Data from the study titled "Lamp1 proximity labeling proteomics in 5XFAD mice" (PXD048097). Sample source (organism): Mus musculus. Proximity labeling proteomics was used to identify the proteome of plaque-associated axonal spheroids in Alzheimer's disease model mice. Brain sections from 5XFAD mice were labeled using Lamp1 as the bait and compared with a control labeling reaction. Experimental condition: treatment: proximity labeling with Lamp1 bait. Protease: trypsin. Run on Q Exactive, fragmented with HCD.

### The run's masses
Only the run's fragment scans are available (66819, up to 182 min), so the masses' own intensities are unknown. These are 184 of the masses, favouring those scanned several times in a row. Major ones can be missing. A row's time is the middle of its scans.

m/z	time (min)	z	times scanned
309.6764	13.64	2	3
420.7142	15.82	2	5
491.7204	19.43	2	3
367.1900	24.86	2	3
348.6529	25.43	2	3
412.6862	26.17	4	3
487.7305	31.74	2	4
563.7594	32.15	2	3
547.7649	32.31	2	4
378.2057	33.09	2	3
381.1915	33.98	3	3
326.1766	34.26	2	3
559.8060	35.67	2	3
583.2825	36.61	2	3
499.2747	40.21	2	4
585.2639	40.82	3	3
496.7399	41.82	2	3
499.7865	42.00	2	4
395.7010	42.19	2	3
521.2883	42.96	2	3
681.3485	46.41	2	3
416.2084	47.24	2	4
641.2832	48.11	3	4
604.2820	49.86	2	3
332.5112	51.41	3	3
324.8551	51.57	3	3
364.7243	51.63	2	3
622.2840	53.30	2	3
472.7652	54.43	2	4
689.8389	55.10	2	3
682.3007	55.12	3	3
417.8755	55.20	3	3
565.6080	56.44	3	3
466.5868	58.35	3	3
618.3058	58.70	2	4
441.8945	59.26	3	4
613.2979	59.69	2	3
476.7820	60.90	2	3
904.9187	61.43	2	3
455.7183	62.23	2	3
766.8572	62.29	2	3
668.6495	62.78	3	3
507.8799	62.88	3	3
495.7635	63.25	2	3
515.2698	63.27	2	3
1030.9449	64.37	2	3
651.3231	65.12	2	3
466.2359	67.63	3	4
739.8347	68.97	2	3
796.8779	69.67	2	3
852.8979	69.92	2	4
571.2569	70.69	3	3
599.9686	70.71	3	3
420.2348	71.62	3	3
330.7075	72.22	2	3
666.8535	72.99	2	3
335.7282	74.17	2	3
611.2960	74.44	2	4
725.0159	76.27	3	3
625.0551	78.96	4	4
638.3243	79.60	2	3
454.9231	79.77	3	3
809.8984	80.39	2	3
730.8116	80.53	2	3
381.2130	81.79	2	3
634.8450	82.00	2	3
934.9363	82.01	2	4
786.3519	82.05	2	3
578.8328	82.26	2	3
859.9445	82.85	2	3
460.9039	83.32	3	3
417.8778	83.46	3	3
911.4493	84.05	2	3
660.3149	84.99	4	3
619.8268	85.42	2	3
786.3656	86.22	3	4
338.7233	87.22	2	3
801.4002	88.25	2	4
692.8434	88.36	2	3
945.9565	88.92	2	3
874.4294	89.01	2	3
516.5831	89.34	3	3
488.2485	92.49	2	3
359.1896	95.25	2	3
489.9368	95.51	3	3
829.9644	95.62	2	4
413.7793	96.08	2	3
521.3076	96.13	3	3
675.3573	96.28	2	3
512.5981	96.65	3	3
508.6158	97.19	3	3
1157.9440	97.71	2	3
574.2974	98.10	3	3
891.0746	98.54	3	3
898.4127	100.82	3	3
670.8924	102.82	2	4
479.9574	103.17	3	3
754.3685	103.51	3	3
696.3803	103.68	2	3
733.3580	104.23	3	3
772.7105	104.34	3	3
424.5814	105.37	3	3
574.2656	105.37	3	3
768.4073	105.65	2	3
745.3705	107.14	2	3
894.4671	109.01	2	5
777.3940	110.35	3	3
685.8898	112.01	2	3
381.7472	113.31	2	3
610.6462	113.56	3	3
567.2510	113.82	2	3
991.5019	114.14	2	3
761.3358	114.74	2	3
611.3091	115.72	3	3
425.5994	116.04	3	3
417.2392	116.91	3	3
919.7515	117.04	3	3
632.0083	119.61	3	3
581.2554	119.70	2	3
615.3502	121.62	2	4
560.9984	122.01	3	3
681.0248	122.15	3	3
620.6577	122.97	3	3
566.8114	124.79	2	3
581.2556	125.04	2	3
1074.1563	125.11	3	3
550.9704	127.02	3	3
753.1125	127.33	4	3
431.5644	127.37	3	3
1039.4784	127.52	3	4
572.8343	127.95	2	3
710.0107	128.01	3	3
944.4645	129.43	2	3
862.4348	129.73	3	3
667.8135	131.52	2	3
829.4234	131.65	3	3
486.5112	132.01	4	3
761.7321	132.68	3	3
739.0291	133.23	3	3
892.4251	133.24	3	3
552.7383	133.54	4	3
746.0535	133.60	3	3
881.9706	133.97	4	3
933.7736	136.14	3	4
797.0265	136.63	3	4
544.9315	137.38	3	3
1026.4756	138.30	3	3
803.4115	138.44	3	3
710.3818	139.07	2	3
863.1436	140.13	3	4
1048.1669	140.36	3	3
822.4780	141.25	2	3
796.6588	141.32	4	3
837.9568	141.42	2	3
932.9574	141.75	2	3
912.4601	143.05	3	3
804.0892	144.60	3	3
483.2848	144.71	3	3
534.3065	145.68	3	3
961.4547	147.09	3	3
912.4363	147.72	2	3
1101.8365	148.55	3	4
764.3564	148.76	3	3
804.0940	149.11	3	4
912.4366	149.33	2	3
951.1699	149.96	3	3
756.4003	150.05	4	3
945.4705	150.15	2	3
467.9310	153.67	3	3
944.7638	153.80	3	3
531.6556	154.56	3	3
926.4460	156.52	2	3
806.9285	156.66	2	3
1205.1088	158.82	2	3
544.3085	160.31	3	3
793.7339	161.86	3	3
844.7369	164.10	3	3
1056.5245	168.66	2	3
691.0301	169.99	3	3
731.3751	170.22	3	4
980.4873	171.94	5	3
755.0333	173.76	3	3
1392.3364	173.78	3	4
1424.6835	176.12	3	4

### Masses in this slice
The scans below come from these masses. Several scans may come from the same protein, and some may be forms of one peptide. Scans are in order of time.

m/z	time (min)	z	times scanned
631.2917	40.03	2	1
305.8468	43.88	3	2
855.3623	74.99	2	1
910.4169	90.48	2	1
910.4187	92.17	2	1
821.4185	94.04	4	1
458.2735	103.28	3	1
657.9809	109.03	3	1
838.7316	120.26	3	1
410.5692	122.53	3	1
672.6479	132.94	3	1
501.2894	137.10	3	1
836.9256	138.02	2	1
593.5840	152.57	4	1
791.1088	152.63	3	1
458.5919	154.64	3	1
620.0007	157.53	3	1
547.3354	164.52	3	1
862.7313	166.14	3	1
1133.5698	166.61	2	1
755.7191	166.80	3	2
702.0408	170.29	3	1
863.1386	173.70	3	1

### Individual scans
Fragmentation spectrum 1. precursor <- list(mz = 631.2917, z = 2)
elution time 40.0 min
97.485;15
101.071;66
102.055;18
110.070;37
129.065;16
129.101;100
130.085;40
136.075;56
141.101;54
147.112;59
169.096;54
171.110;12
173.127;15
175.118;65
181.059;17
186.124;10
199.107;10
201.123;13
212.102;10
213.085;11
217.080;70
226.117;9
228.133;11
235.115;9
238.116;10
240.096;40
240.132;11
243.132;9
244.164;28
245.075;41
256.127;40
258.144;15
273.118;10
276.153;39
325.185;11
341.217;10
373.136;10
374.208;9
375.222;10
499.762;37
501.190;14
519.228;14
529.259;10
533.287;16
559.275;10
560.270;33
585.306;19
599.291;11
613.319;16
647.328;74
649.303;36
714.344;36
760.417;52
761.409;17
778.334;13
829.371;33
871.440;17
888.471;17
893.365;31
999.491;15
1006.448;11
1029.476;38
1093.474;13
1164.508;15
Proposed sequence: PASLDEGAM(ox)AGAR
Estimated probability: 99%
Assignments:
102.06  immonium E
141.10  a2
169.10  b2
175.12  y1
228.13  a3
238.12  b3-H2O
256.13  b3
374.21  y4
585.31  y7-CH4SO
599.29  p-CH4SO^2+
649.30  y7
714.34  y8-CH4SO
778.33  y8
829.37  y9-CH4SO
893.37  y9
1006.45  y10
1029.48  y11-CH4SO
1093.47  y11
1164.51  y12

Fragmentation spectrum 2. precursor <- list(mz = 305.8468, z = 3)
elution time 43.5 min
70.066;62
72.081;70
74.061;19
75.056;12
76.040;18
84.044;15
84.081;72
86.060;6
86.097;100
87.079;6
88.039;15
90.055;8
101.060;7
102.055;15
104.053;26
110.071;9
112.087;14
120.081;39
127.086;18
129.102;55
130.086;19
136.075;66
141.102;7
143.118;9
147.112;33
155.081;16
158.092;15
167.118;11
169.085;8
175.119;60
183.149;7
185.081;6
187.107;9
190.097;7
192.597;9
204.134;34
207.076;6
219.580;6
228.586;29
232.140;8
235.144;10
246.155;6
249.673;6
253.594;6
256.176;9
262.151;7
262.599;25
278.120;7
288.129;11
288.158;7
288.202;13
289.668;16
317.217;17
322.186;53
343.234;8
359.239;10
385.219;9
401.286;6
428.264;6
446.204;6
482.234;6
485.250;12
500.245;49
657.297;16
Proposed sequence: RVEDVLGK
Estimated probability: 99%
Assignments:
72.08  immonium V
74.06  y1^2+
84.04  immonium E-H2O
84.08  immonium K-NH3
86.10  immonium L/I
88.04  immonium D
102.06  immonium E
112.09  immonium R-NH3
120.08  b2-NH3^2+
129.10  y1-H2O
130.09  y1-NH3
147.11  y1
187.11  y2-NH3
204.13  y2
256.18  b2
317.22  y3
385.22  b3
482.23  b4-H2O
500.25  b4

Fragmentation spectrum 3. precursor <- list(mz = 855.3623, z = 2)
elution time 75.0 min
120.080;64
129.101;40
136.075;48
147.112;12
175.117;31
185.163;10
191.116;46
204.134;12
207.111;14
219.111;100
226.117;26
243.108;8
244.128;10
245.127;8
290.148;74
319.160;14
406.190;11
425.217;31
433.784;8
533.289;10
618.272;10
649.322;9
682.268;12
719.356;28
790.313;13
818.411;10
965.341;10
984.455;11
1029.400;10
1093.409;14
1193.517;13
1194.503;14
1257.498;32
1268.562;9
Proposed sequence: FAAYFQQGDM(ox)ESN(deam)GK
Estimated probability: 99%
Assignments:
120.08  immonium F
129.10  y1-H2O
136.08  immonium Y
147.11  y1
191.12  a2
204.13  y2
219.11  b2
290.15  b3
319.16  y3
406.19  y4
618.27  y6-CH4SO
682.27  y6
790.31  y8-CH4SO
965.34  y9-NH3
1093.41  y10-NH3
1257.50  y11

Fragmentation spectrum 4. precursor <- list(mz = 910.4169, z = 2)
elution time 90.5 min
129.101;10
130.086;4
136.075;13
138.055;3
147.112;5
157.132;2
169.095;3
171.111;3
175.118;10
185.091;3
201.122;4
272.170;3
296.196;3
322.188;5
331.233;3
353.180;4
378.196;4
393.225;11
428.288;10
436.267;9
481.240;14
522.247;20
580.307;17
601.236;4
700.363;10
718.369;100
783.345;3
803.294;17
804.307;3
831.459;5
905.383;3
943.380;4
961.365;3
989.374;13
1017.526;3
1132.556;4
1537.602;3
Proposed sequence: LAHAC(triox)GSDWIPVGSSGSK
Estimated probability: 85%
Assignments:
129.10  y1-H2O
130.09  y1-NH3
147.11  y1
157.13  a2
322.19  b3
378.20  y4
393.23  b4
522.25  y6
601.24  b6
700.36  y8-H2O
718.37  y8
803.29  b8
831.46  y9
989.37  b9
1017.53  y10
1132.56  y11

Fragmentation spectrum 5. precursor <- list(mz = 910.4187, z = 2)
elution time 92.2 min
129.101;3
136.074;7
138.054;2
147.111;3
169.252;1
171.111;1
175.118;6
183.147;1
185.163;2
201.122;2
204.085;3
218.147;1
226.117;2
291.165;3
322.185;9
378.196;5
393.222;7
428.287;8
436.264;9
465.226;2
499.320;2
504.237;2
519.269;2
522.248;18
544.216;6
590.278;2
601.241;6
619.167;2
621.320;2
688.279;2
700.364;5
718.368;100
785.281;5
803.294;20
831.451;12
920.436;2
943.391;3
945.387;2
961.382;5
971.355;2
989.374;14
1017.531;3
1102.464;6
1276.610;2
The same precursor as scan 4, but 2 min later. Shared peaks include that scan's b8, b9, y1, y4, y6, y8, y9 and y10.
Proposed sequence: LAHAC(triox)GSDWIPVGSSGSK
Estimated probability: 90%
Assignments:
129.10  y1-H2O
147.11  y1
291.17  y3
322.19  b3
378.20  y4
393.22  b4
465.23  y5
504.24  y6-H2O
522.25  y6
544.22  b5
601.24  b6
621.32  y7
700.36  y8-H2O
718.37  y8
785.28  b8-H2O
803.29  b8
831.45  y9
961.38  a9
971.36  b9-H2O
989.37  b9
1017.53  y10
1102.46  b10
1276.61  y13

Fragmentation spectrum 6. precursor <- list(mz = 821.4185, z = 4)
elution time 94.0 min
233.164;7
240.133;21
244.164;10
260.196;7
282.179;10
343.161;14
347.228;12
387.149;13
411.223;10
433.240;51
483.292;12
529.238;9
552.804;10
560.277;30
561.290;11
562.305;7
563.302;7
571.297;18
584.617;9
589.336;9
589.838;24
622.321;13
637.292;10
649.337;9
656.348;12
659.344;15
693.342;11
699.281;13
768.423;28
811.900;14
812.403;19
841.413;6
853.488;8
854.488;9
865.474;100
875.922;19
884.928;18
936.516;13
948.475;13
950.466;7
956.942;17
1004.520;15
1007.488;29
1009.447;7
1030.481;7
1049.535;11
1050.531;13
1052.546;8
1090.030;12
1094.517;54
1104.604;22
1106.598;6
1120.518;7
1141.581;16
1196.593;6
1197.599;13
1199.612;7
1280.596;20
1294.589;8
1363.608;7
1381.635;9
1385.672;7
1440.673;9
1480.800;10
Proposed sequence: LPEDDEPPARPPAPAGASPLAEPAAPPSTPAAPK
Estimated probability: 90%
Assignments:
240.13  int APA
244.16  y2
282.18  int PLA
411.22  int PLAE
433.24  y9^2+
483.29  y5
552.80  y12^2+
693.34  b13^2+
699.28  b6
768.42  y8
841.41  b17^2+
865.47  y9
875.92  b18-H2O^2+
884.93  b18^2+
936.52  y10
1090.03  b22^2+
1104.60  y12
1120.52  b10
1385.67  b13

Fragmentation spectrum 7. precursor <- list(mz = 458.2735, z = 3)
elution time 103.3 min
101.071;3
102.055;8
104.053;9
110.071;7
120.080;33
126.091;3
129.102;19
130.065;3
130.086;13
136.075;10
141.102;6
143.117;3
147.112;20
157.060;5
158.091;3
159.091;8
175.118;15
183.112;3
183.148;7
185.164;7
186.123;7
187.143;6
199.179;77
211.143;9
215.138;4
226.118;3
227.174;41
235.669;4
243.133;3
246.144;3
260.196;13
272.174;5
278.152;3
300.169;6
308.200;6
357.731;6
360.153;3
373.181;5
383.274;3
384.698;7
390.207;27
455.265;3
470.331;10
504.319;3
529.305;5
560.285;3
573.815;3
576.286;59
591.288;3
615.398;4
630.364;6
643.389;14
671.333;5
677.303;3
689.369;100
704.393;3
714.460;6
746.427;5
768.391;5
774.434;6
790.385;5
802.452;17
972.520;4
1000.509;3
Proposed sequence: LIRPYMEPILK
Estimated probability: 99%
Assignments:
102.06  immonium E
104.05  immonium M
129.10  y1-H2O
130.09  y1-NH3
136.08  immonium Y
147.11  y1
187.14  y3^2+
199.18  a2
227.17  b2
235.67  y4^2+
260.20  y2
383.27  b3
470.33  y4
573.82  y9^2+
615.40  a5
630.36  y10^2+
643.39  b5
774.43  b6
972.52  y8-H2O

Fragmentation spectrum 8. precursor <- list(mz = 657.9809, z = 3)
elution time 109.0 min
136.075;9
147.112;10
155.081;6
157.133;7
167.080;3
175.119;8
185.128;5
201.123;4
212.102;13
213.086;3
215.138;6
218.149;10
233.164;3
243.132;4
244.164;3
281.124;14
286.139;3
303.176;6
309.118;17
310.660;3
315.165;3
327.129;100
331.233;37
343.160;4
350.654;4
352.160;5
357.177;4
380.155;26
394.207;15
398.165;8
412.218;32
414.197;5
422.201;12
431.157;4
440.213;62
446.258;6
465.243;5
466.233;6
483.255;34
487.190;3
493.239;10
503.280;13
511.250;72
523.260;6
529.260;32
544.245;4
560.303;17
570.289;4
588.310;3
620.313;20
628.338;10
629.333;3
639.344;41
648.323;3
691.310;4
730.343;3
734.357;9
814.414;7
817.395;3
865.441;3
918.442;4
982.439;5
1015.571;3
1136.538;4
Proposed sequence: VSPDM(ox)AIFITM(ox)NPGYAGR
Estimated probability: 90%
Assignments:
136.08  immonium Y
175.12  y1
303.18  y3
310.66  y6^2+
523.26  y5
620.31  y6
730.34  b7
734.36  y7
817.40  y8-CH4SO
918.44  y9-CH4SO
982.44  y9

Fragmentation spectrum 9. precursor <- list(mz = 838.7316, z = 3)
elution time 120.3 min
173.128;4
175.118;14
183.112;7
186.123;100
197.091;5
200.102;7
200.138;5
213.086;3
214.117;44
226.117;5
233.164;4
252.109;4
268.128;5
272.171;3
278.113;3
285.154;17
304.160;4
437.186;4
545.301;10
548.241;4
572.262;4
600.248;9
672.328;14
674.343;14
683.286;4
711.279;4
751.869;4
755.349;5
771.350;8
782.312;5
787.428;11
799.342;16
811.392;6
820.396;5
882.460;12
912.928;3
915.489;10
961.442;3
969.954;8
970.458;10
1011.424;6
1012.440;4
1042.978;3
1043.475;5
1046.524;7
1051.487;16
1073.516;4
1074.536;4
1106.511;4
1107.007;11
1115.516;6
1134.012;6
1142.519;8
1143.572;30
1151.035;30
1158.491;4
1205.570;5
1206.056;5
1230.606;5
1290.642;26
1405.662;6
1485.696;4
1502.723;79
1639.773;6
Proposed sequence: NVAQYNANHPDFPMQIEQLER
Estimated probability: 99%
Assignments:
175.12  y1
186.12  a2
197.09  b2-NH3
200.10  int AQ
213.09  int PD
214.12  b2
252.11  int NH
268.13  b3-NH3
278.11  int YN
285.15  b3
304.16  y2
437.19  int NANH
545.30  y4
674.34  y5
751.87  y12^2+
787.43  y6
811.39  y13-H2O^2+
820.40  y13^2+
912.93  y15^2+
915.49  y7
961.44  y16-NH3^2+
969.95  y16^2+
970.46  y16^2+ iso1
1042.98  y17-NH3^2+
1043.48  y17-NH3^2+ iso1
1046.52  y8
1051.49  y17^2+
1106.51  y18-H2O^2+
1107.01  y18-NH3^2+
1115.52  y18^2+
1142.52  y19-NH3^2+
1143.57  y9
1151.04  y19^2+
1290.64  y10
1405.66  y11
1485.70  y12-NH3
1502.72  y12
1639.77  y13

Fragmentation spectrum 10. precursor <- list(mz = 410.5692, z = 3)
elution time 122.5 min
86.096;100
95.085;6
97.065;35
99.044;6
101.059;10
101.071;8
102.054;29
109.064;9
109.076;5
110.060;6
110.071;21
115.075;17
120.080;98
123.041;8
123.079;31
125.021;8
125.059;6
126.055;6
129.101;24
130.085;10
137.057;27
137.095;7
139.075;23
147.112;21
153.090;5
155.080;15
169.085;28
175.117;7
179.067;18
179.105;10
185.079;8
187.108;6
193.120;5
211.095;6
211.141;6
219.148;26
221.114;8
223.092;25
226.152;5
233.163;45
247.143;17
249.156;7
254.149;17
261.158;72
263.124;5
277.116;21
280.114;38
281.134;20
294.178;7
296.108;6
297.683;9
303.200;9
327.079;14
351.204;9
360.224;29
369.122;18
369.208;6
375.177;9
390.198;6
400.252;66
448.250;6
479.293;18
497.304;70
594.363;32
Proposed sequence: IFVFEPPPGVK
Estimated probability: 99%
Assignments:
86.10  immonium L/I
102.05  immonium E
120.08  immonium F
129.10  y1-H2O
130.09  y1-NH3
147.11  y1
155.08  int PG
219.15  int FV-CO
233.16  a2
247.14  int FV
249.16  y5^2+
254.15  int PGV
261.16  b2
277.12  int FE
297.68  y6^2+
303.20  y3
360.22  b3
400.25  y4
448.25  int PPPGV
497.30  y5
594.36  y6

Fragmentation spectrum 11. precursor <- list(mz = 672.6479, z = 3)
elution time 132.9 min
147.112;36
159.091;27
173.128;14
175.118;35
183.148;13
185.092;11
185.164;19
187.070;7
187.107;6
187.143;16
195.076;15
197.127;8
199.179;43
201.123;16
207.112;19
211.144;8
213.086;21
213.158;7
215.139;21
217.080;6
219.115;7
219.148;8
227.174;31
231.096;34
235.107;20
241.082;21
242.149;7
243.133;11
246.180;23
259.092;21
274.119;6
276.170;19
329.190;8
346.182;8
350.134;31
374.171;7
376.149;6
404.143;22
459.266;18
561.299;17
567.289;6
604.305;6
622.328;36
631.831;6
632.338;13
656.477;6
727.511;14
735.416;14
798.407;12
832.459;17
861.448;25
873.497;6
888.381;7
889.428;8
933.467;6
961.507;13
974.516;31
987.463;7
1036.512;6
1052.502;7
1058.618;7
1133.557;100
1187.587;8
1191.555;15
Proposed sequence: EEYADFKPFEQAWEVK
Estimated probability: 99%
Assignments:
147.11  y1
159.09  immonium W
231.10  a2
241.08  b2-H2O
246.18  y2
259.09  b2
350.13  int YAD
374.17  int PFE
404.14  b3-H2O
561.30  y4
567.29  y9^2+
622.33  y10-H2O^2+
632.34  y5
889.43  y7
1036.51  y8
1133.56  y9

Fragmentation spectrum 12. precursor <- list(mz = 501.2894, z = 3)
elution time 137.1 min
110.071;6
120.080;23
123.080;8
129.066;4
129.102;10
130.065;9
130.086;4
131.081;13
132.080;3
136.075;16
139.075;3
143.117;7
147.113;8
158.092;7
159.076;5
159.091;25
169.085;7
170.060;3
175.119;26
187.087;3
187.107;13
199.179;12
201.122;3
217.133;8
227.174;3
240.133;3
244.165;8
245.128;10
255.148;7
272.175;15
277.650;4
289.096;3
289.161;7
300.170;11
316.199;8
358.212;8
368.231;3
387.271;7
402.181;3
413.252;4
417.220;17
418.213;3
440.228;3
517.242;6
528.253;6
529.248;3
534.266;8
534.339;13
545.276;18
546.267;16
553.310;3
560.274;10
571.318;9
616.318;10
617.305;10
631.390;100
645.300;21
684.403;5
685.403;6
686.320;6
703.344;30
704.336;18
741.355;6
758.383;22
Proposed sequence: KEVC(cam)QLLPFLVR
Estimated probability: 99%
Assignments:
120.08  immonium F
158.09  y1-NH3
175.12  y1
240.13  b2-H2O
316.20  y5^2+
358.21  int LPF
387.27  y3
402.18  int C(cam)QL
517.24  b4
534.34  y4
617.31  a5
631.39  y5
645.30  b5
741.36  b6-NH3
758.38  b6
Probably mixed in: WLLLTGISAQQNR (3+, m/z 500.62): y2 289.16, b2 300.17, b3 413.25, y3 417.22, y4 545.28, y5 616.32, b6 684.40, y6 703.34

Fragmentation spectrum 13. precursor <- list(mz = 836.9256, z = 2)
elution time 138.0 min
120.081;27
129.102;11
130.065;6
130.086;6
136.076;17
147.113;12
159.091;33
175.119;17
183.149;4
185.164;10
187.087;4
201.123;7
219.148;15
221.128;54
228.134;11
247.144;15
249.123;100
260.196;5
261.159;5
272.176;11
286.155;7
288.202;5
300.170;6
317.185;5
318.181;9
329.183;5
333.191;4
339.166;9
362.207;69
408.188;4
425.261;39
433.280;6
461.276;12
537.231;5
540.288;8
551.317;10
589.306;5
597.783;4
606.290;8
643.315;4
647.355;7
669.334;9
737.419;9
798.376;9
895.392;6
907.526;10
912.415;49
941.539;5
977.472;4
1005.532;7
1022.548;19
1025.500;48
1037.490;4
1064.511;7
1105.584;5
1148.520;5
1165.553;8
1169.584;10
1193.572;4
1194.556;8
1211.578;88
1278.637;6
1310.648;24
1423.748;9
Proposed sequence: FVAWM(ox)N(deam)GLSVYQIK
Estimated probability: 98%
Assignments:
120.08  immonium F
129.10  y1-H2O
130.09  y1-NH3
136.08  immonium Y
147.11  y1
159.09  immonium W
219.15  a2
247.14  b2
260.20  y2
300.17  b3-H2O
318.18  b3
551.32  y4
669.33  y11-H2O^2+
737.42  y6
907.53  y8
1005.53  y9-NH3
1022.55  y9
1105.58  y10-CH4SO
1169.58  y10
Probably mixed in: TFLVWINEEDHLR (2+, m/z 836.43): y1 175.12, b2 249.12, y2 288.20, b3 362.21, y3 425.26, b4 461.28, y4 540.29, b5 647.36, y6 798.38, y7 912.42, y8 1025.50, y9 1211.58, y10 1310.65

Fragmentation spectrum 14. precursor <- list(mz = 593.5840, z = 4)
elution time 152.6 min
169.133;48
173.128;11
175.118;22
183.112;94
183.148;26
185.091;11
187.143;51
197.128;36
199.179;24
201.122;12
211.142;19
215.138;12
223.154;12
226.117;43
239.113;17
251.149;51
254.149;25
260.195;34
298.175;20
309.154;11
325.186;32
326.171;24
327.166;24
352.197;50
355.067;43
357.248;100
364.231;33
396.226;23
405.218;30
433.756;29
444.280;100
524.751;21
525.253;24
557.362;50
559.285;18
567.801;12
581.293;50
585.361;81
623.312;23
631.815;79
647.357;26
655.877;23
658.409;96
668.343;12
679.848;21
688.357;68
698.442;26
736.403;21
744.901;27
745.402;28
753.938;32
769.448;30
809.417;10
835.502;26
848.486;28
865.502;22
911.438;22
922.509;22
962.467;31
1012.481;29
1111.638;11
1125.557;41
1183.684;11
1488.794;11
Proposed sequence: TLHTTASNWLHLIPQTLSPLK
Estimated probability: 99%
Assignments:
173.13  int LS-CO
183.11  int LS-H2O
183.15  int IP-CO
185.09  int SP
187.14  a2
197.13  b2-H2O
201.12  int LS
211.14  int IP
215.14  b2
223.15  int LH-CO
226.12  int PQ
239.11  int HT
251.15  int LH
260.20  y2
298.18  int LSP
309.15  int PQT-H2O
327.17  int PQT
352.20  b3
357.25  y3
364.23  int LHL
444.28  y4
557.36  y5
631.82  b11^2+
658.41  y6
679.85  b12-NH3^2+
688.36  b12^2+
744.90  b13^2+
745.40  b13^2+ iso1
769.45  y7-NH3
865.50  y8-H2O
1012.48  b9
1125.56  b10
1488.79  b13

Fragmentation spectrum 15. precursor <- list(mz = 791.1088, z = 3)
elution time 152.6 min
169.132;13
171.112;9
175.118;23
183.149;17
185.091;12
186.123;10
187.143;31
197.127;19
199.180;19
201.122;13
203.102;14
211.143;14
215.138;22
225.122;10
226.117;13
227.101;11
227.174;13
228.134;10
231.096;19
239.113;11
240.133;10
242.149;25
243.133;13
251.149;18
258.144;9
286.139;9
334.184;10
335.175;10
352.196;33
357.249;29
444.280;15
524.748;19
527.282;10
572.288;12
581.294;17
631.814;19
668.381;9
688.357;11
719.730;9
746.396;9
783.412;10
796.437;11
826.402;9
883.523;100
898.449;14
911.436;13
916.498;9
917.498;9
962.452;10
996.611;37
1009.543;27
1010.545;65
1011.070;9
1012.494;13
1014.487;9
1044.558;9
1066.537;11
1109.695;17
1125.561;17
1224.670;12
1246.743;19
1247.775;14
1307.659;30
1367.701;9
Same neutral mass as scan 14, at another charge and at about the same time. The peaks in common include scan 14's b2, b3, b9, b10, b11^2+, b12^2+, y3 and y4.
Proposed sequence: TLHTTASNWLHLIPQTLSPLK
Estimated probability: 99%
Assignments:
183.15  int IP-CO
185.09  int SP
187.14  a2
197.13  b2-H2O
199.18  int LI-CO
201.12  int LS
203.10  int TT
211.14  int IP
215.14  b2
226.12  int PQ
227.17  int LI
239.11  int HT
251.15  int LH
334.18  b3-H2O
352.20  b3
357.25  y3
444.28  y4
527.28  int PQTLS
631.81  b11^2+
688.36  b12^2+
719.73  y19^3+
826.40  b8
883.52  y8
996.61  y9
1012.49  b9
1109.70  y10
1125.56  b10
1246.74  y11

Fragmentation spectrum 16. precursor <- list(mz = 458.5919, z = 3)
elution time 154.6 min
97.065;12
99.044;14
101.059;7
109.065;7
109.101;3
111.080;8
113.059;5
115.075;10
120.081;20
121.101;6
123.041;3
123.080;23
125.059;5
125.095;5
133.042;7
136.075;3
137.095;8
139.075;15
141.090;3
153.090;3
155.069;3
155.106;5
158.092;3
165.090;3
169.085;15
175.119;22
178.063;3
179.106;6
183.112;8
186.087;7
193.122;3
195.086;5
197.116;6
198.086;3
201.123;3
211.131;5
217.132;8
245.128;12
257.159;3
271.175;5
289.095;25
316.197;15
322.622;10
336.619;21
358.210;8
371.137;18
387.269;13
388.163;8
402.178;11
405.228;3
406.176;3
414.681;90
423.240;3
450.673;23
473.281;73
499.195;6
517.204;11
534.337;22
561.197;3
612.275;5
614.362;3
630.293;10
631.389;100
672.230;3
Relative to scan 12, this peptide measures about 128.09 Da lighter. Shared peaks include that scan's y1, y3, y4, y5 and y5^2+. Shifted by that mass: that scan's b5 to 517.20 (b4 here), b6 to 630.29 (b5 here).
Proposed sequence: EVC(cam)QLLPFLVR
Estimated probability: 99%
Assignments:
120.08  immonium F
133.04  immonium C(cam)
158.09  y1-NH3
175.12  y1
201.12  a2
257.16  y2-NH3
316.20  y5^2+
358.21  int LPF
371.14  b3-H2O
387.27  y3
388.16  int VC(cam)Q
402.18  int C(cam)QL
499.20  b4-H2O
517.20  b4
534.34  y4
612.28  b5-H2O
614.36  y5-NH3
630.29  b5
631.39  y5

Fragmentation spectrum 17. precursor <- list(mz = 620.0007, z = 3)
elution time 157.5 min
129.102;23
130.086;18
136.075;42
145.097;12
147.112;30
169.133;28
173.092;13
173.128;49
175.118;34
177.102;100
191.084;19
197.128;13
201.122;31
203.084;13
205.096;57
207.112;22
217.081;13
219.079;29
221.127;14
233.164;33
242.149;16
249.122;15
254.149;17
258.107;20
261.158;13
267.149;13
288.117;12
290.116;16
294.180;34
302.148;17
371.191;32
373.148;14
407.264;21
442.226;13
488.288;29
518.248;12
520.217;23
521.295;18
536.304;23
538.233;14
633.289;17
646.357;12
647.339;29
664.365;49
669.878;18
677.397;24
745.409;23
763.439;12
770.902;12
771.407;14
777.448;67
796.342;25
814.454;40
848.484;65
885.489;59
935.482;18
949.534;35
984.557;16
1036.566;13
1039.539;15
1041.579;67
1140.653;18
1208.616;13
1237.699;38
Proposed sequence: GFLSDTPVGVAHFILER
Estimated probability: 99%
Assignments:
175.12  y1
177.10  a2
205.10  b2
254.15  int PVG
521.30  y9^2+
669.88  y12^2+
677.40  y5
770.90  y14^2+
771.41  y14^2+ iso1
814.45  y6
885.49  y7
984.56  y8
1041.58  y9
1140.65  y10
1237.70  y11

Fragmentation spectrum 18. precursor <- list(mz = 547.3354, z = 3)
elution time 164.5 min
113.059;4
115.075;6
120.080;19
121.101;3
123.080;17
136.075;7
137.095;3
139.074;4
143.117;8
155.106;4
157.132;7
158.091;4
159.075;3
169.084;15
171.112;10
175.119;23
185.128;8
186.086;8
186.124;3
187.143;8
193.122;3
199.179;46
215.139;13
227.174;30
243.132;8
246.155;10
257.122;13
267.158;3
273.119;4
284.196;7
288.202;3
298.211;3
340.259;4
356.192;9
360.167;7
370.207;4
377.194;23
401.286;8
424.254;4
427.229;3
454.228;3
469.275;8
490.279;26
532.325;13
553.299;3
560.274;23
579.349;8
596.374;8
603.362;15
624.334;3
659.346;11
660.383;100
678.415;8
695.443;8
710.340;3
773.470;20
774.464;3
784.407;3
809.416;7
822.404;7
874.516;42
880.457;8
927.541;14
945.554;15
Proposed sequence: LLLAANVATLGLLMAR
Estimated probability: 99%
Assignments:
143.12  int VA-CO
157.13  int LA-CO
158.09  y1-NH3
171.11  int VA
175.12  y1
185.13  int LA
186.09  int AN
187.14  int TL-CO
199.18  a2
215.14  int TL
227.17  b2
246.16  y2
257.12  int AAN
284.20  int LGL
298.21  int LLA
340.26  b3
356.19  int AANV
360.17  y3-NH3
370.21  int LAAN
377.19  y3
490.28  y4
579.35  b6-NH3
596.37  b6
603.36  y5
660.38  y6
678.42  b7-NH3
695.44  b7
773.47  y7
874.52  y8
927.54  y9-H2O
945.55  y9

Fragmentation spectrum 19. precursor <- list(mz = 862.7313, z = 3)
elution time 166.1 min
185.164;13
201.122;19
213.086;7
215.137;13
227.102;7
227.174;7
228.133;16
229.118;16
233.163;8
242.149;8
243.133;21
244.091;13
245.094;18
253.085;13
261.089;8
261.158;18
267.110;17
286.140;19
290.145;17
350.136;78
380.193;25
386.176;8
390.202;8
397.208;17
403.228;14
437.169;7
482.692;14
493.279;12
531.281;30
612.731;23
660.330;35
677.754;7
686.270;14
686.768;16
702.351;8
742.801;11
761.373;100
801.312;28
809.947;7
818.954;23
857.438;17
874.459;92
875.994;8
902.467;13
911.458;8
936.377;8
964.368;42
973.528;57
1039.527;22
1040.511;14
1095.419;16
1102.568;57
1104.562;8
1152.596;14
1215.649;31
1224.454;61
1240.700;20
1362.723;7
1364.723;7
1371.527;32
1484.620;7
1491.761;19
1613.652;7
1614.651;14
Proposed sequence: NRN(deam)GDENYMEFLEVLTEQLDR
Estimated probability: 85%
Next best: N(deam)RNGDENYMEFLEVLTEQLDR, 10%
Assignments (top candidate):
201.12  int EV-CO
215.14  int LT
229.12  int EV
233.16  int FL-CO
242.15  int QL
243.13  int LE
244.09  int EN
261.09  int ME
261.16  int FL
290.15  y2
386.18  b3
390.20  int EFL
403.23  y3
482.69  b8^2+
531.28  y4
612.73  b10^2+
660.33  y5
677.75  b11-NH3^2+
686.27  b11^2+
686.77  b11^2+ iso1
742.80  b12^2+
761.37  y6
801.31  b7
857.44  y7-NH3
874.46  y7
936.38  a8
964.37  b8
973.53  y8
1095.42  b9
1102.57  y9
1215.65  y10
1224.45  b10
1362.72  y11
1371.53  b11
1484.62  b12
1491.76  y12
1613.65  b13
1614.65  b13 iso1

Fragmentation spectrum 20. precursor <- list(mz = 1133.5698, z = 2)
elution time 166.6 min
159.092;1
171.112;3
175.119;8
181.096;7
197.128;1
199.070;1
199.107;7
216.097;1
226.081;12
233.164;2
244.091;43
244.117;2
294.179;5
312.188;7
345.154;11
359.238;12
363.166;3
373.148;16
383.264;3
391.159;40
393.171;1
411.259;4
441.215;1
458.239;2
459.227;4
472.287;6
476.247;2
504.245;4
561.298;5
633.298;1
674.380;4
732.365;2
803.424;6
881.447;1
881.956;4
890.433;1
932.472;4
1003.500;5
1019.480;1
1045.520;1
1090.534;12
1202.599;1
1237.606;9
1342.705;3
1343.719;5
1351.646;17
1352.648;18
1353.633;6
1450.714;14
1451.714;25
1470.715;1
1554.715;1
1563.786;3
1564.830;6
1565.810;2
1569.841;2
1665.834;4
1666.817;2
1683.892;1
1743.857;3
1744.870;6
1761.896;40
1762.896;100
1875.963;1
Proposed sequence: ENFIPTIVNFSAEEISDAIR isolated at M+1
Estimated probability: 35%
Next best: ENFIPTIVN(deam)FSAEEISDAIR, 15%
Assignments (top candidate):
171.11  int PT-CO
175.12  y1
181.10  int PT-H2O
199.11  int PT
216.10  a2
226.08  b2-H2O
244.09  b2
294.18  int IPT-H2O
312.19  int IPT
359.24  y3
363.17  a3
373.15  b3-H2O
391.16  b3
411.26  int PTIV
476.25  a4
504.25  b4
561.30  y5
674.38  y6
803.42  y7
881.45  y16^2+
881.96  y16^2+ iso1
932.47  y8
1003.50  y9
1090.53  y10
1237.61  y11
1351.65  y12
1352.65  y12 iso1
1450.71  y13
1451.71  y13 iso1
1563.79  y14
1744.87  y16-NH3
1761.90  y16
1762.90  y16 iso1

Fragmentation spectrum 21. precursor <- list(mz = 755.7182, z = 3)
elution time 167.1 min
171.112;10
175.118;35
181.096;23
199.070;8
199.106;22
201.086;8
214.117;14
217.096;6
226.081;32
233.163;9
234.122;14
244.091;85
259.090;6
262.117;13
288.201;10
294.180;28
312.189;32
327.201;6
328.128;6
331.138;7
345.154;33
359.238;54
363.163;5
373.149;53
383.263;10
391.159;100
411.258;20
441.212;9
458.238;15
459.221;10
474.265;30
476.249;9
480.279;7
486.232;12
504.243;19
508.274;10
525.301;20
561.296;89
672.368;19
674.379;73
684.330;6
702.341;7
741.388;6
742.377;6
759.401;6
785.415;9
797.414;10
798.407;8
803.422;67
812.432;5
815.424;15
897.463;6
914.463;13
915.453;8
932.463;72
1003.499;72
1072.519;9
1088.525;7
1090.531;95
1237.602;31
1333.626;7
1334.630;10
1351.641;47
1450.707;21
Proposed sequence: ENFIPTIVNFSAEEISDAIR
Estimated probability: 99%
Assignments:
171.11  int PT-CO
175.12  y1
181.10  int PT-H2O
199.11  int PT
201.09  int AE
214.12  int VN
226.08  b2-H2O
234.12  int NF-CO
244.09  b2
259.09  int EE
262.12  int NF
288.20  y2
294.18  int IPT-H2O
312.19  int IPT
327.20  int IVN
359.24  y3
363.16  a3
373.15  b3-H2O
391.16  b3
411.26  int PTIV
474.27  y4
476.25  a4
486.23  b4-H2O
504.24  b4
525.30  int PTIVN
561.30  y5
672.37  int PTIVNF
674.38  y6
684.33  b6-H2O
702.34  b6
785.42  y7-H2O
797.41  b7-H2O
803.42  y7
815.42  b7
897.46  b8-NH3
932.46  y8
1003.50  y9
1072.52  y10-H2O
1090.53  y10
1237.60  y11
1333.63  y12-H2O
1334.63  y12-H2O iso1
1351.64  y12
1450.71  y13

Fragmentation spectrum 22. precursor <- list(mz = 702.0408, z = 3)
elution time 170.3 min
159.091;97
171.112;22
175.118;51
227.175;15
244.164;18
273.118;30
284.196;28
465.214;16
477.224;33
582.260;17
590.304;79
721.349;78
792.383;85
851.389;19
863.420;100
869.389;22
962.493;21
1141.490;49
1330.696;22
Proposed sequence: VAIYMPVSPLAVAAMLAC(cam)AR
Estimated probability: 99%
Assignments:
171.11  b2
175.12  y1
284.20  b3
477.22  y4
590.30  y5
721.35  y6
792.38  y7
863.42  y8
962.49  y9
1330.70  y13

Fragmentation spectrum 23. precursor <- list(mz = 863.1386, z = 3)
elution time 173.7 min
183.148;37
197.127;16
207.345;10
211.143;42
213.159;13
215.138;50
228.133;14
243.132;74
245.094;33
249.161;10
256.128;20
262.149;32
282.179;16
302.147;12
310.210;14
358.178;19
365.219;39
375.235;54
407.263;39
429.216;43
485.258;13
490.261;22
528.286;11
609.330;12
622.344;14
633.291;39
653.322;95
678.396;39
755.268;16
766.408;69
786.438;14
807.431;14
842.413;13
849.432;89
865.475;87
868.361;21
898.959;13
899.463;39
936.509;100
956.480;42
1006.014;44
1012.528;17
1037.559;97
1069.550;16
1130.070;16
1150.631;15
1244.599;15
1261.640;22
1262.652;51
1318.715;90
Proposed sequence: ELLEPM(ox)LAVGLSPALTAVLYDLSR
Estimated probability: 99%
Assignments:
213.16  int VL
215.14  a2
228.13  int AVG
243.13  b2
245.09  int PM(ox)
256.13  int SPA
262.15  y2
282.18  int PAL
358.18  int PM(ox)L
375.24  y3
429.22  int PM(ox)LA
485.26  b4
490.26  y4
528.29  int PM(ox)LAV
653.32  y5
766.41  y6
842.41  b7
865.48  y7
936.51  y8
1012.53  b9
1037.56  y9
1069.55  b10
1150.63  y10
1318.72  y12

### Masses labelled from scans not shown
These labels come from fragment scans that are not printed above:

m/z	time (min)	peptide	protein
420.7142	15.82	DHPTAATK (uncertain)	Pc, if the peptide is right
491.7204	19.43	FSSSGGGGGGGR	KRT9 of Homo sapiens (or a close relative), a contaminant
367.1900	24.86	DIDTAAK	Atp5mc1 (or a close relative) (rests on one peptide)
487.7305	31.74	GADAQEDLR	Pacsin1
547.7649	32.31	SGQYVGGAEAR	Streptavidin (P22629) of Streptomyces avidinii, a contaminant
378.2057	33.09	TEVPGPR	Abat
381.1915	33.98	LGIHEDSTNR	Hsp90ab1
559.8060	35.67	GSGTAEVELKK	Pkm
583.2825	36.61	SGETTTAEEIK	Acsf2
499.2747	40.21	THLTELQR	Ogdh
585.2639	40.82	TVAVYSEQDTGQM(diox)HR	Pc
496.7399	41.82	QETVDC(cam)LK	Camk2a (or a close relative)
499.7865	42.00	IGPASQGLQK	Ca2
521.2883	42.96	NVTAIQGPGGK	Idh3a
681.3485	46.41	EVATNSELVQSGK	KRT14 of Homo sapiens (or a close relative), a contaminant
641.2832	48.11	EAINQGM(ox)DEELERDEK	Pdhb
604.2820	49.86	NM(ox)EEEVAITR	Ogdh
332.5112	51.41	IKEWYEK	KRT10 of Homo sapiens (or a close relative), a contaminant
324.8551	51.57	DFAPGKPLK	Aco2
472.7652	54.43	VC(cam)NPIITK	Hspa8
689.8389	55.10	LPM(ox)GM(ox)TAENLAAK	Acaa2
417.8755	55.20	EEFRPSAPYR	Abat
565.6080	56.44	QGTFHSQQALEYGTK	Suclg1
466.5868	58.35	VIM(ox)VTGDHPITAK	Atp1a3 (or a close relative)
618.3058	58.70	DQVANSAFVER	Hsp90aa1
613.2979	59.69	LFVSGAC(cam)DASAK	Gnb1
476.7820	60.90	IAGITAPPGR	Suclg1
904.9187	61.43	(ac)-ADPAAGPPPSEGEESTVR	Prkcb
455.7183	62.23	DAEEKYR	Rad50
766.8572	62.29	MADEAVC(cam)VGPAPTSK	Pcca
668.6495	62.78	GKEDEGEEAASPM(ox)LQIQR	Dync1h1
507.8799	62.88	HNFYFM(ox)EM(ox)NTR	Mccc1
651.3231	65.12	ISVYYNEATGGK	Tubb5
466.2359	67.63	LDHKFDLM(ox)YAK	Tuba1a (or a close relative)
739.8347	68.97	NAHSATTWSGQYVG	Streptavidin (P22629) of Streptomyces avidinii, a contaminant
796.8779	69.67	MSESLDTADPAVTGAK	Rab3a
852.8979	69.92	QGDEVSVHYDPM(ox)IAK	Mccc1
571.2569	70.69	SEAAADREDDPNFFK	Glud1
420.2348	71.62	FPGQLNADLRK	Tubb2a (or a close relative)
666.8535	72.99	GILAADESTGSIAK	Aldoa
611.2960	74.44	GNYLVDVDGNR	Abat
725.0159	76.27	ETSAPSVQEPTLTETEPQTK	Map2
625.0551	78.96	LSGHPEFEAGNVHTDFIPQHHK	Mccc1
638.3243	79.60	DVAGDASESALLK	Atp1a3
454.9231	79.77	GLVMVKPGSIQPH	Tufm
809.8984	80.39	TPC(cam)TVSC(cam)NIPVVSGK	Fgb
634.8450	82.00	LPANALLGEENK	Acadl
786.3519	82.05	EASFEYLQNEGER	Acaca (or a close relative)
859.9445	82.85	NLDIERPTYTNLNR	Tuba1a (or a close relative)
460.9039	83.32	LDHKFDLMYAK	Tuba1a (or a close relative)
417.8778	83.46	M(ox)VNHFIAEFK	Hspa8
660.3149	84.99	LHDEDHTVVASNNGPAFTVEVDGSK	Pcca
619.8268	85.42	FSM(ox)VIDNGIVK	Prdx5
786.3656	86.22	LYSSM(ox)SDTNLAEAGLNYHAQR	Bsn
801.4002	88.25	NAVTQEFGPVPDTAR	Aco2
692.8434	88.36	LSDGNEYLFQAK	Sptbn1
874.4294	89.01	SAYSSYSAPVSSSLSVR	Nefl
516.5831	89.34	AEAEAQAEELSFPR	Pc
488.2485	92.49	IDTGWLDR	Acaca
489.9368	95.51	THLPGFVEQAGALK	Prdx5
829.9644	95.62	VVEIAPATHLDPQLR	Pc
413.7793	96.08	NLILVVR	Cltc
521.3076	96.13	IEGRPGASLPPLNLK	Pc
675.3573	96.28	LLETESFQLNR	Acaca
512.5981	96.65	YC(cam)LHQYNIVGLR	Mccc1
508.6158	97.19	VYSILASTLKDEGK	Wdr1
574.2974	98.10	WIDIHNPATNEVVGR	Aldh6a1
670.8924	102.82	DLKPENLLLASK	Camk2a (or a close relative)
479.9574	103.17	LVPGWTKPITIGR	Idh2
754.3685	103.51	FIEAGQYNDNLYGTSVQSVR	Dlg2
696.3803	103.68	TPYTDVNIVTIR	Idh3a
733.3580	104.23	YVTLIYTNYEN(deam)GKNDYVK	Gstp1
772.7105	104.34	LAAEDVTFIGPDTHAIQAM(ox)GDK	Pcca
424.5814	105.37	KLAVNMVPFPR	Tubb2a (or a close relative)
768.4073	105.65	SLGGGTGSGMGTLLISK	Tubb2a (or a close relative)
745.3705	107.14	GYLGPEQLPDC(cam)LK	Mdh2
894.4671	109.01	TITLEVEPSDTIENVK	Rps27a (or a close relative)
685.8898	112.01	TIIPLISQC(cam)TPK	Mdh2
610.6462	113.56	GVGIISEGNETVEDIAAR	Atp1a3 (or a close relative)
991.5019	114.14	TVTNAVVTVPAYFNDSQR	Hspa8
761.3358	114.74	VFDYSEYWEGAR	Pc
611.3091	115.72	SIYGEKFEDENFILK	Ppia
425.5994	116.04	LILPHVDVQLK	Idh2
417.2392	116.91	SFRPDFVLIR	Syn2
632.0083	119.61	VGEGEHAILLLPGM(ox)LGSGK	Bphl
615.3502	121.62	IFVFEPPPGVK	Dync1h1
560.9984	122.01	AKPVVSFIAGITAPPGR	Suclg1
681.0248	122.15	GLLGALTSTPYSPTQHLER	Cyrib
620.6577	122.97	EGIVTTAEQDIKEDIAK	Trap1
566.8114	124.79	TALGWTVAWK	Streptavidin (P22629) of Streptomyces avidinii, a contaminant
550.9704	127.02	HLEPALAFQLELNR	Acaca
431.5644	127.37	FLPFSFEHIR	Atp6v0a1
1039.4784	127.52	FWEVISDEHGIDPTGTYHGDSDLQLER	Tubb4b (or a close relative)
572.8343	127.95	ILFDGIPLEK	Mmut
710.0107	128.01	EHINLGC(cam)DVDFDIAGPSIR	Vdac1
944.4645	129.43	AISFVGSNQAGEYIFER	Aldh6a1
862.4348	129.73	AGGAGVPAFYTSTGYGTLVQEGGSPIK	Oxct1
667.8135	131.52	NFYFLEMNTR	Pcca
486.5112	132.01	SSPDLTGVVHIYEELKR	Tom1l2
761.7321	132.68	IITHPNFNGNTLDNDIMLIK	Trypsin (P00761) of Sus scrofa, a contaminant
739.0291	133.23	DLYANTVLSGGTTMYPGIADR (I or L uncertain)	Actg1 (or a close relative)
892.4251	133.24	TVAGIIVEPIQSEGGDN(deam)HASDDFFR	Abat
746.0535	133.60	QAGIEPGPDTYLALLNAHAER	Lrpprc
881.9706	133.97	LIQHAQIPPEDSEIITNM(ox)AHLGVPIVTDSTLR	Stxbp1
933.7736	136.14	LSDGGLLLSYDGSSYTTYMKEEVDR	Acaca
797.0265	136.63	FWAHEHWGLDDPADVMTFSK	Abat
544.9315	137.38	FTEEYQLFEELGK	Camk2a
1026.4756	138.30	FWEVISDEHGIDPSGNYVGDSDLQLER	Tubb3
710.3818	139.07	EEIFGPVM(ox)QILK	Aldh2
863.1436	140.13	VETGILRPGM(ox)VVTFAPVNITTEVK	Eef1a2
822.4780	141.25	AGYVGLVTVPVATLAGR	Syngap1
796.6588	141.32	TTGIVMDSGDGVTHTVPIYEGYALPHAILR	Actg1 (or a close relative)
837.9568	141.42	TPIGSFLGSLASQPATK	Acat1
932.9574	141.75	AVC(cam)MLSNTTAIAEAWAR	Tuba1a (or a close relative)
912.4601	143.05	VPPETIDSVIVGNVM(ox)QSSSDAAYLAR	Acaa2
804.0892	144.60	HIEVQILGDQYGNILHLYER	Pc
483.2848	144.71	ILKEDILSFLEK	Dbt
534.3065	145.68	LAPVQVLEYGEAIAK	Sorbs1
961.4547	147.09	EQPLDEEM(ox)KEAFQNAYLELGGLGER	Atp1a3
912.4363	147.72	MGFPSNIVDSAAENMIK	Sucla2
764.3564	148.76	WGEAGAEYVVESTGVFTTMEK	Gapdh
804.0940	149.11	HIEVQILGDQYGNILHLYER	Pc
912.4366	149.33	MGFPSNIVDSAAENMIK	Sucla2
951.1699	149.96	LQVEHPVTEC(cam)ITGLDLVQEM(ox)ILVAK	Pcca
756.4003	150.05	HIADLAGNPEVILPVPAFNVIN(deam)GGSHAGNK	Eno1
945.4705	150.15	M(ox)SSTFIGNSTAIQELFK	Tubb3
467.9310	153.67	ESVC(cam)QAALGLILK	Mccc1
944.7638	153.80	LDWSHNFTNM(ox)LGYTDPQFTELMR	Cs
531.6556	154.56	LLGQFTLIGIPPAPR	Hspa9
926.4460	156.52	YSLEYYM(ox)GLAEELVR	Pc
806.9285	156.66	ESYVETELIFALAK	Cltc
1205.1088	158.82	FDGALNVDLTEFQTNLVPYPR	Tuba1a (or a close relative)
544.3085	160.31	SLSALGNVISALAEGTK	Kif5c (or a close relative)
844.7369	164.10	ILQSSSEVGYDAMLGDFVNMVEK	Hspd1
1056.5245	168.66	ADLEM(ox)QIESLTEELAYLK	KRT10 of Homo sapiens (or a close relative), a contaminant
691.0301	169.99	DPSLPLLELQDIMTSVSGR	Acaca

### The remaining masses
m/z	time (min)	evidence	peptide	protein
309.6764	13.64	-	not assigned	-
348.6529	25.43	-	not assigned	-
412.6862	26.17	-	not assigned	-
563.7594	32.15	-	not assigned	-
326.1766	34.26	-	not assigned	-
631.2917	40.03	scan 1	PASLDEGAM(ox)AGAR	Iqsec2
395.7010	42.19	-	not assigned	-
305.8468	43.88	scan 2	RVEDVLGK	Dync1h1
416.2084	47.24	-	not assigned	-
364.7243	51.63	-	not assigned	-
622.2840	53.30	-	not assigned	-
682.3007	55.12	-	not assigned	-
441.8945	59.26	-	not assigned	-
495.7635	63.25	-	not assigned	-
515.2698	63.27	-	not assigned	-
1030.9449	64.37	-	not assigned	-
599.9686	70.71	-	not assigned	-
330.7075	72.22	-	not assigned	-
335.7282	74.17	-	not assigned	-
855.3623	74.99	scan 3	FAAYFQQGDM(ox)ESN(deam)GK	Gpi
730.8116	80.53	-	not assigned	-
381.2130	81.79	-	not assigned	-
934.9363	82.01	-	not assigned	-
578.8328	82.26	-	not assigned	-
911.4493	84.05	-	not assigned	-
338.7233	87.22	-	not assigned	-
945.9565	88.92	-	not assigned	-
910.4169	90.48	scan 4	LAHAC(triox)GSDWIPVGSSGSK	Ncdn
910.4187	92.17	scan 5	LAHAC(triox)GSDWIPVGSSGSK	Ncdn
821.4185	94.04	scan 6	LPEDDEPPARPPAPAGASPLAEPAAPPSTPAAPK	Rtn4
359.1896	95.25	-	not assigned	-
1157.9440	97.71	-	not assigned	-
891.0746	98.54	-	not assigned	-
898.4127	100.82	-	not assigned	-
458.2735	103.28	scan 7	LIRPYMEPILK	Mtor
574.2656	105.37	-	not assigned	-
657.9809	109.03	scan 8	VSPDM(ox)AIFITM(ox)NPGYAGR	Dync1h1
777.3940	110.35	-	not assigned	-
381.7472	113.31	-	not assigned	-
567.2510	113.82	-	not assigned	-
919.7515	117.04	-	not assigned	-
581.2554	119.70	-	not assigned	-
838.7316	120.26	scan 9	NVAQYNANHPDFPMQIEQLER	Dync1h1
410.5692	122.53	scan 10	IFVFEPPPGVK	Dync1h1
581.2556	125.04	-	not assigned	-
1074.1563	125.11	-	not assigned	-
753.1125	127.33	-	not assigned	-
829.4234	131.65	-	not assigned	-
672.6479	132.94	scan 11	EEYADFKPFEQAWEVK	Rtn4
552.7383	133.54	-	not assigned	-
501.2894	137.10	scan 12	KEVC(cam)QLLPFLVR	Ncdn
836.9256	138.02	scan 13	FVAWM(ox)N(deam)GLSVYQIK	Dync1h1
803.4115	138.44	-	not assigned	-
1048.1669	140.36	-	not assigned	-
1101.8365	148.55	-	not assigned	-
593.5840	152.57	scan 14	TLHTTASNWLHLIPQTLSPLK	Dync1h1
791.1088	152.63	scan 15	TLHTTASNWLHLIPQTLSPLK	Dync1h1
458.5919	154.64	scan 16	EVC(cam)QLLPFLVR	Ncdn
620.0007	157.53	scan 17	GFLSDTPVGVAHFILER	Iqsec2
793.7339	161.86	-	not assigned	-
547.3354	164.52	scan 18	LLLAANVATLGLLMAR	Ncdn
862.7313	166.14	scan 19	NRN(deam)GDENYMEFLEVLTEQLDR (site uncertain)	Slc12a5
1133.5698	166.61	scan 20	ENFIPTIVNFSAEEISDAIR isolated at M+1 (only a guess)	Dync1h1, if the peptide is right
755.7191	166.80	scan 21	ENFIPTIVNFSAEEISDAIR	Dync1h1
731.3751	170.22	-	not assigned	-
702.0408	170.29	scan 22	VAIYMPVSPLAVAAMLAC(cam)AR	Acss1
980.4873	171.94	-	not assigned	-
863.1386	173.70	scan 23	ELLEPM(ox)LAVGLSPALTAVLYDLSR	Mtor
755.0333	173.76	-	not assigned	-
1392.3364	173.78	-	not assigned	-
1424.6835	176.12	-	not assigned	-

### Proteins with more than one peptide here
- Scans 1 and 17: 2 peptides of IQ motif and SEC7 domain-containing protein 2 (Iqsec2, Q5DU25). These scans cover residues 400-412 and 769-785 of its 1478 residues.
- Scans 2, 8, 9, 10, 13, 14, 15 and 21: 7 peptides of Cytoplasmic dynein 1 heavy chain 1 (Dync1h1, Q9JHU4). These scans cover residues 662-669, 2006-2023, 2466-2486, 2947-2960, 3343-3362, 4142-4152 and 4377-4397 of its 4644 residues. Scan 20 may belong here too.
- Scans 4, 5, 12, 16 and 18: 4 peptides of Neurochondrin (Ncdn, Q9Z0E0). These scans cover residues 288-305, 412-423 and 563-578 of its 729 residues.
- Scans 6 and 11: 2 peptides of Reticulon-4 (Rtn4, Q99P72). These scans cover residues 128-161 and 365-380 of its 1162 residues.
- Scans 7 and 23: 2 peptides of Serine/threonine-protein kinase mTOR (Mtor, Q9JLN9). These scans cover residues 503-526 and 767-777 of its 2549 residues.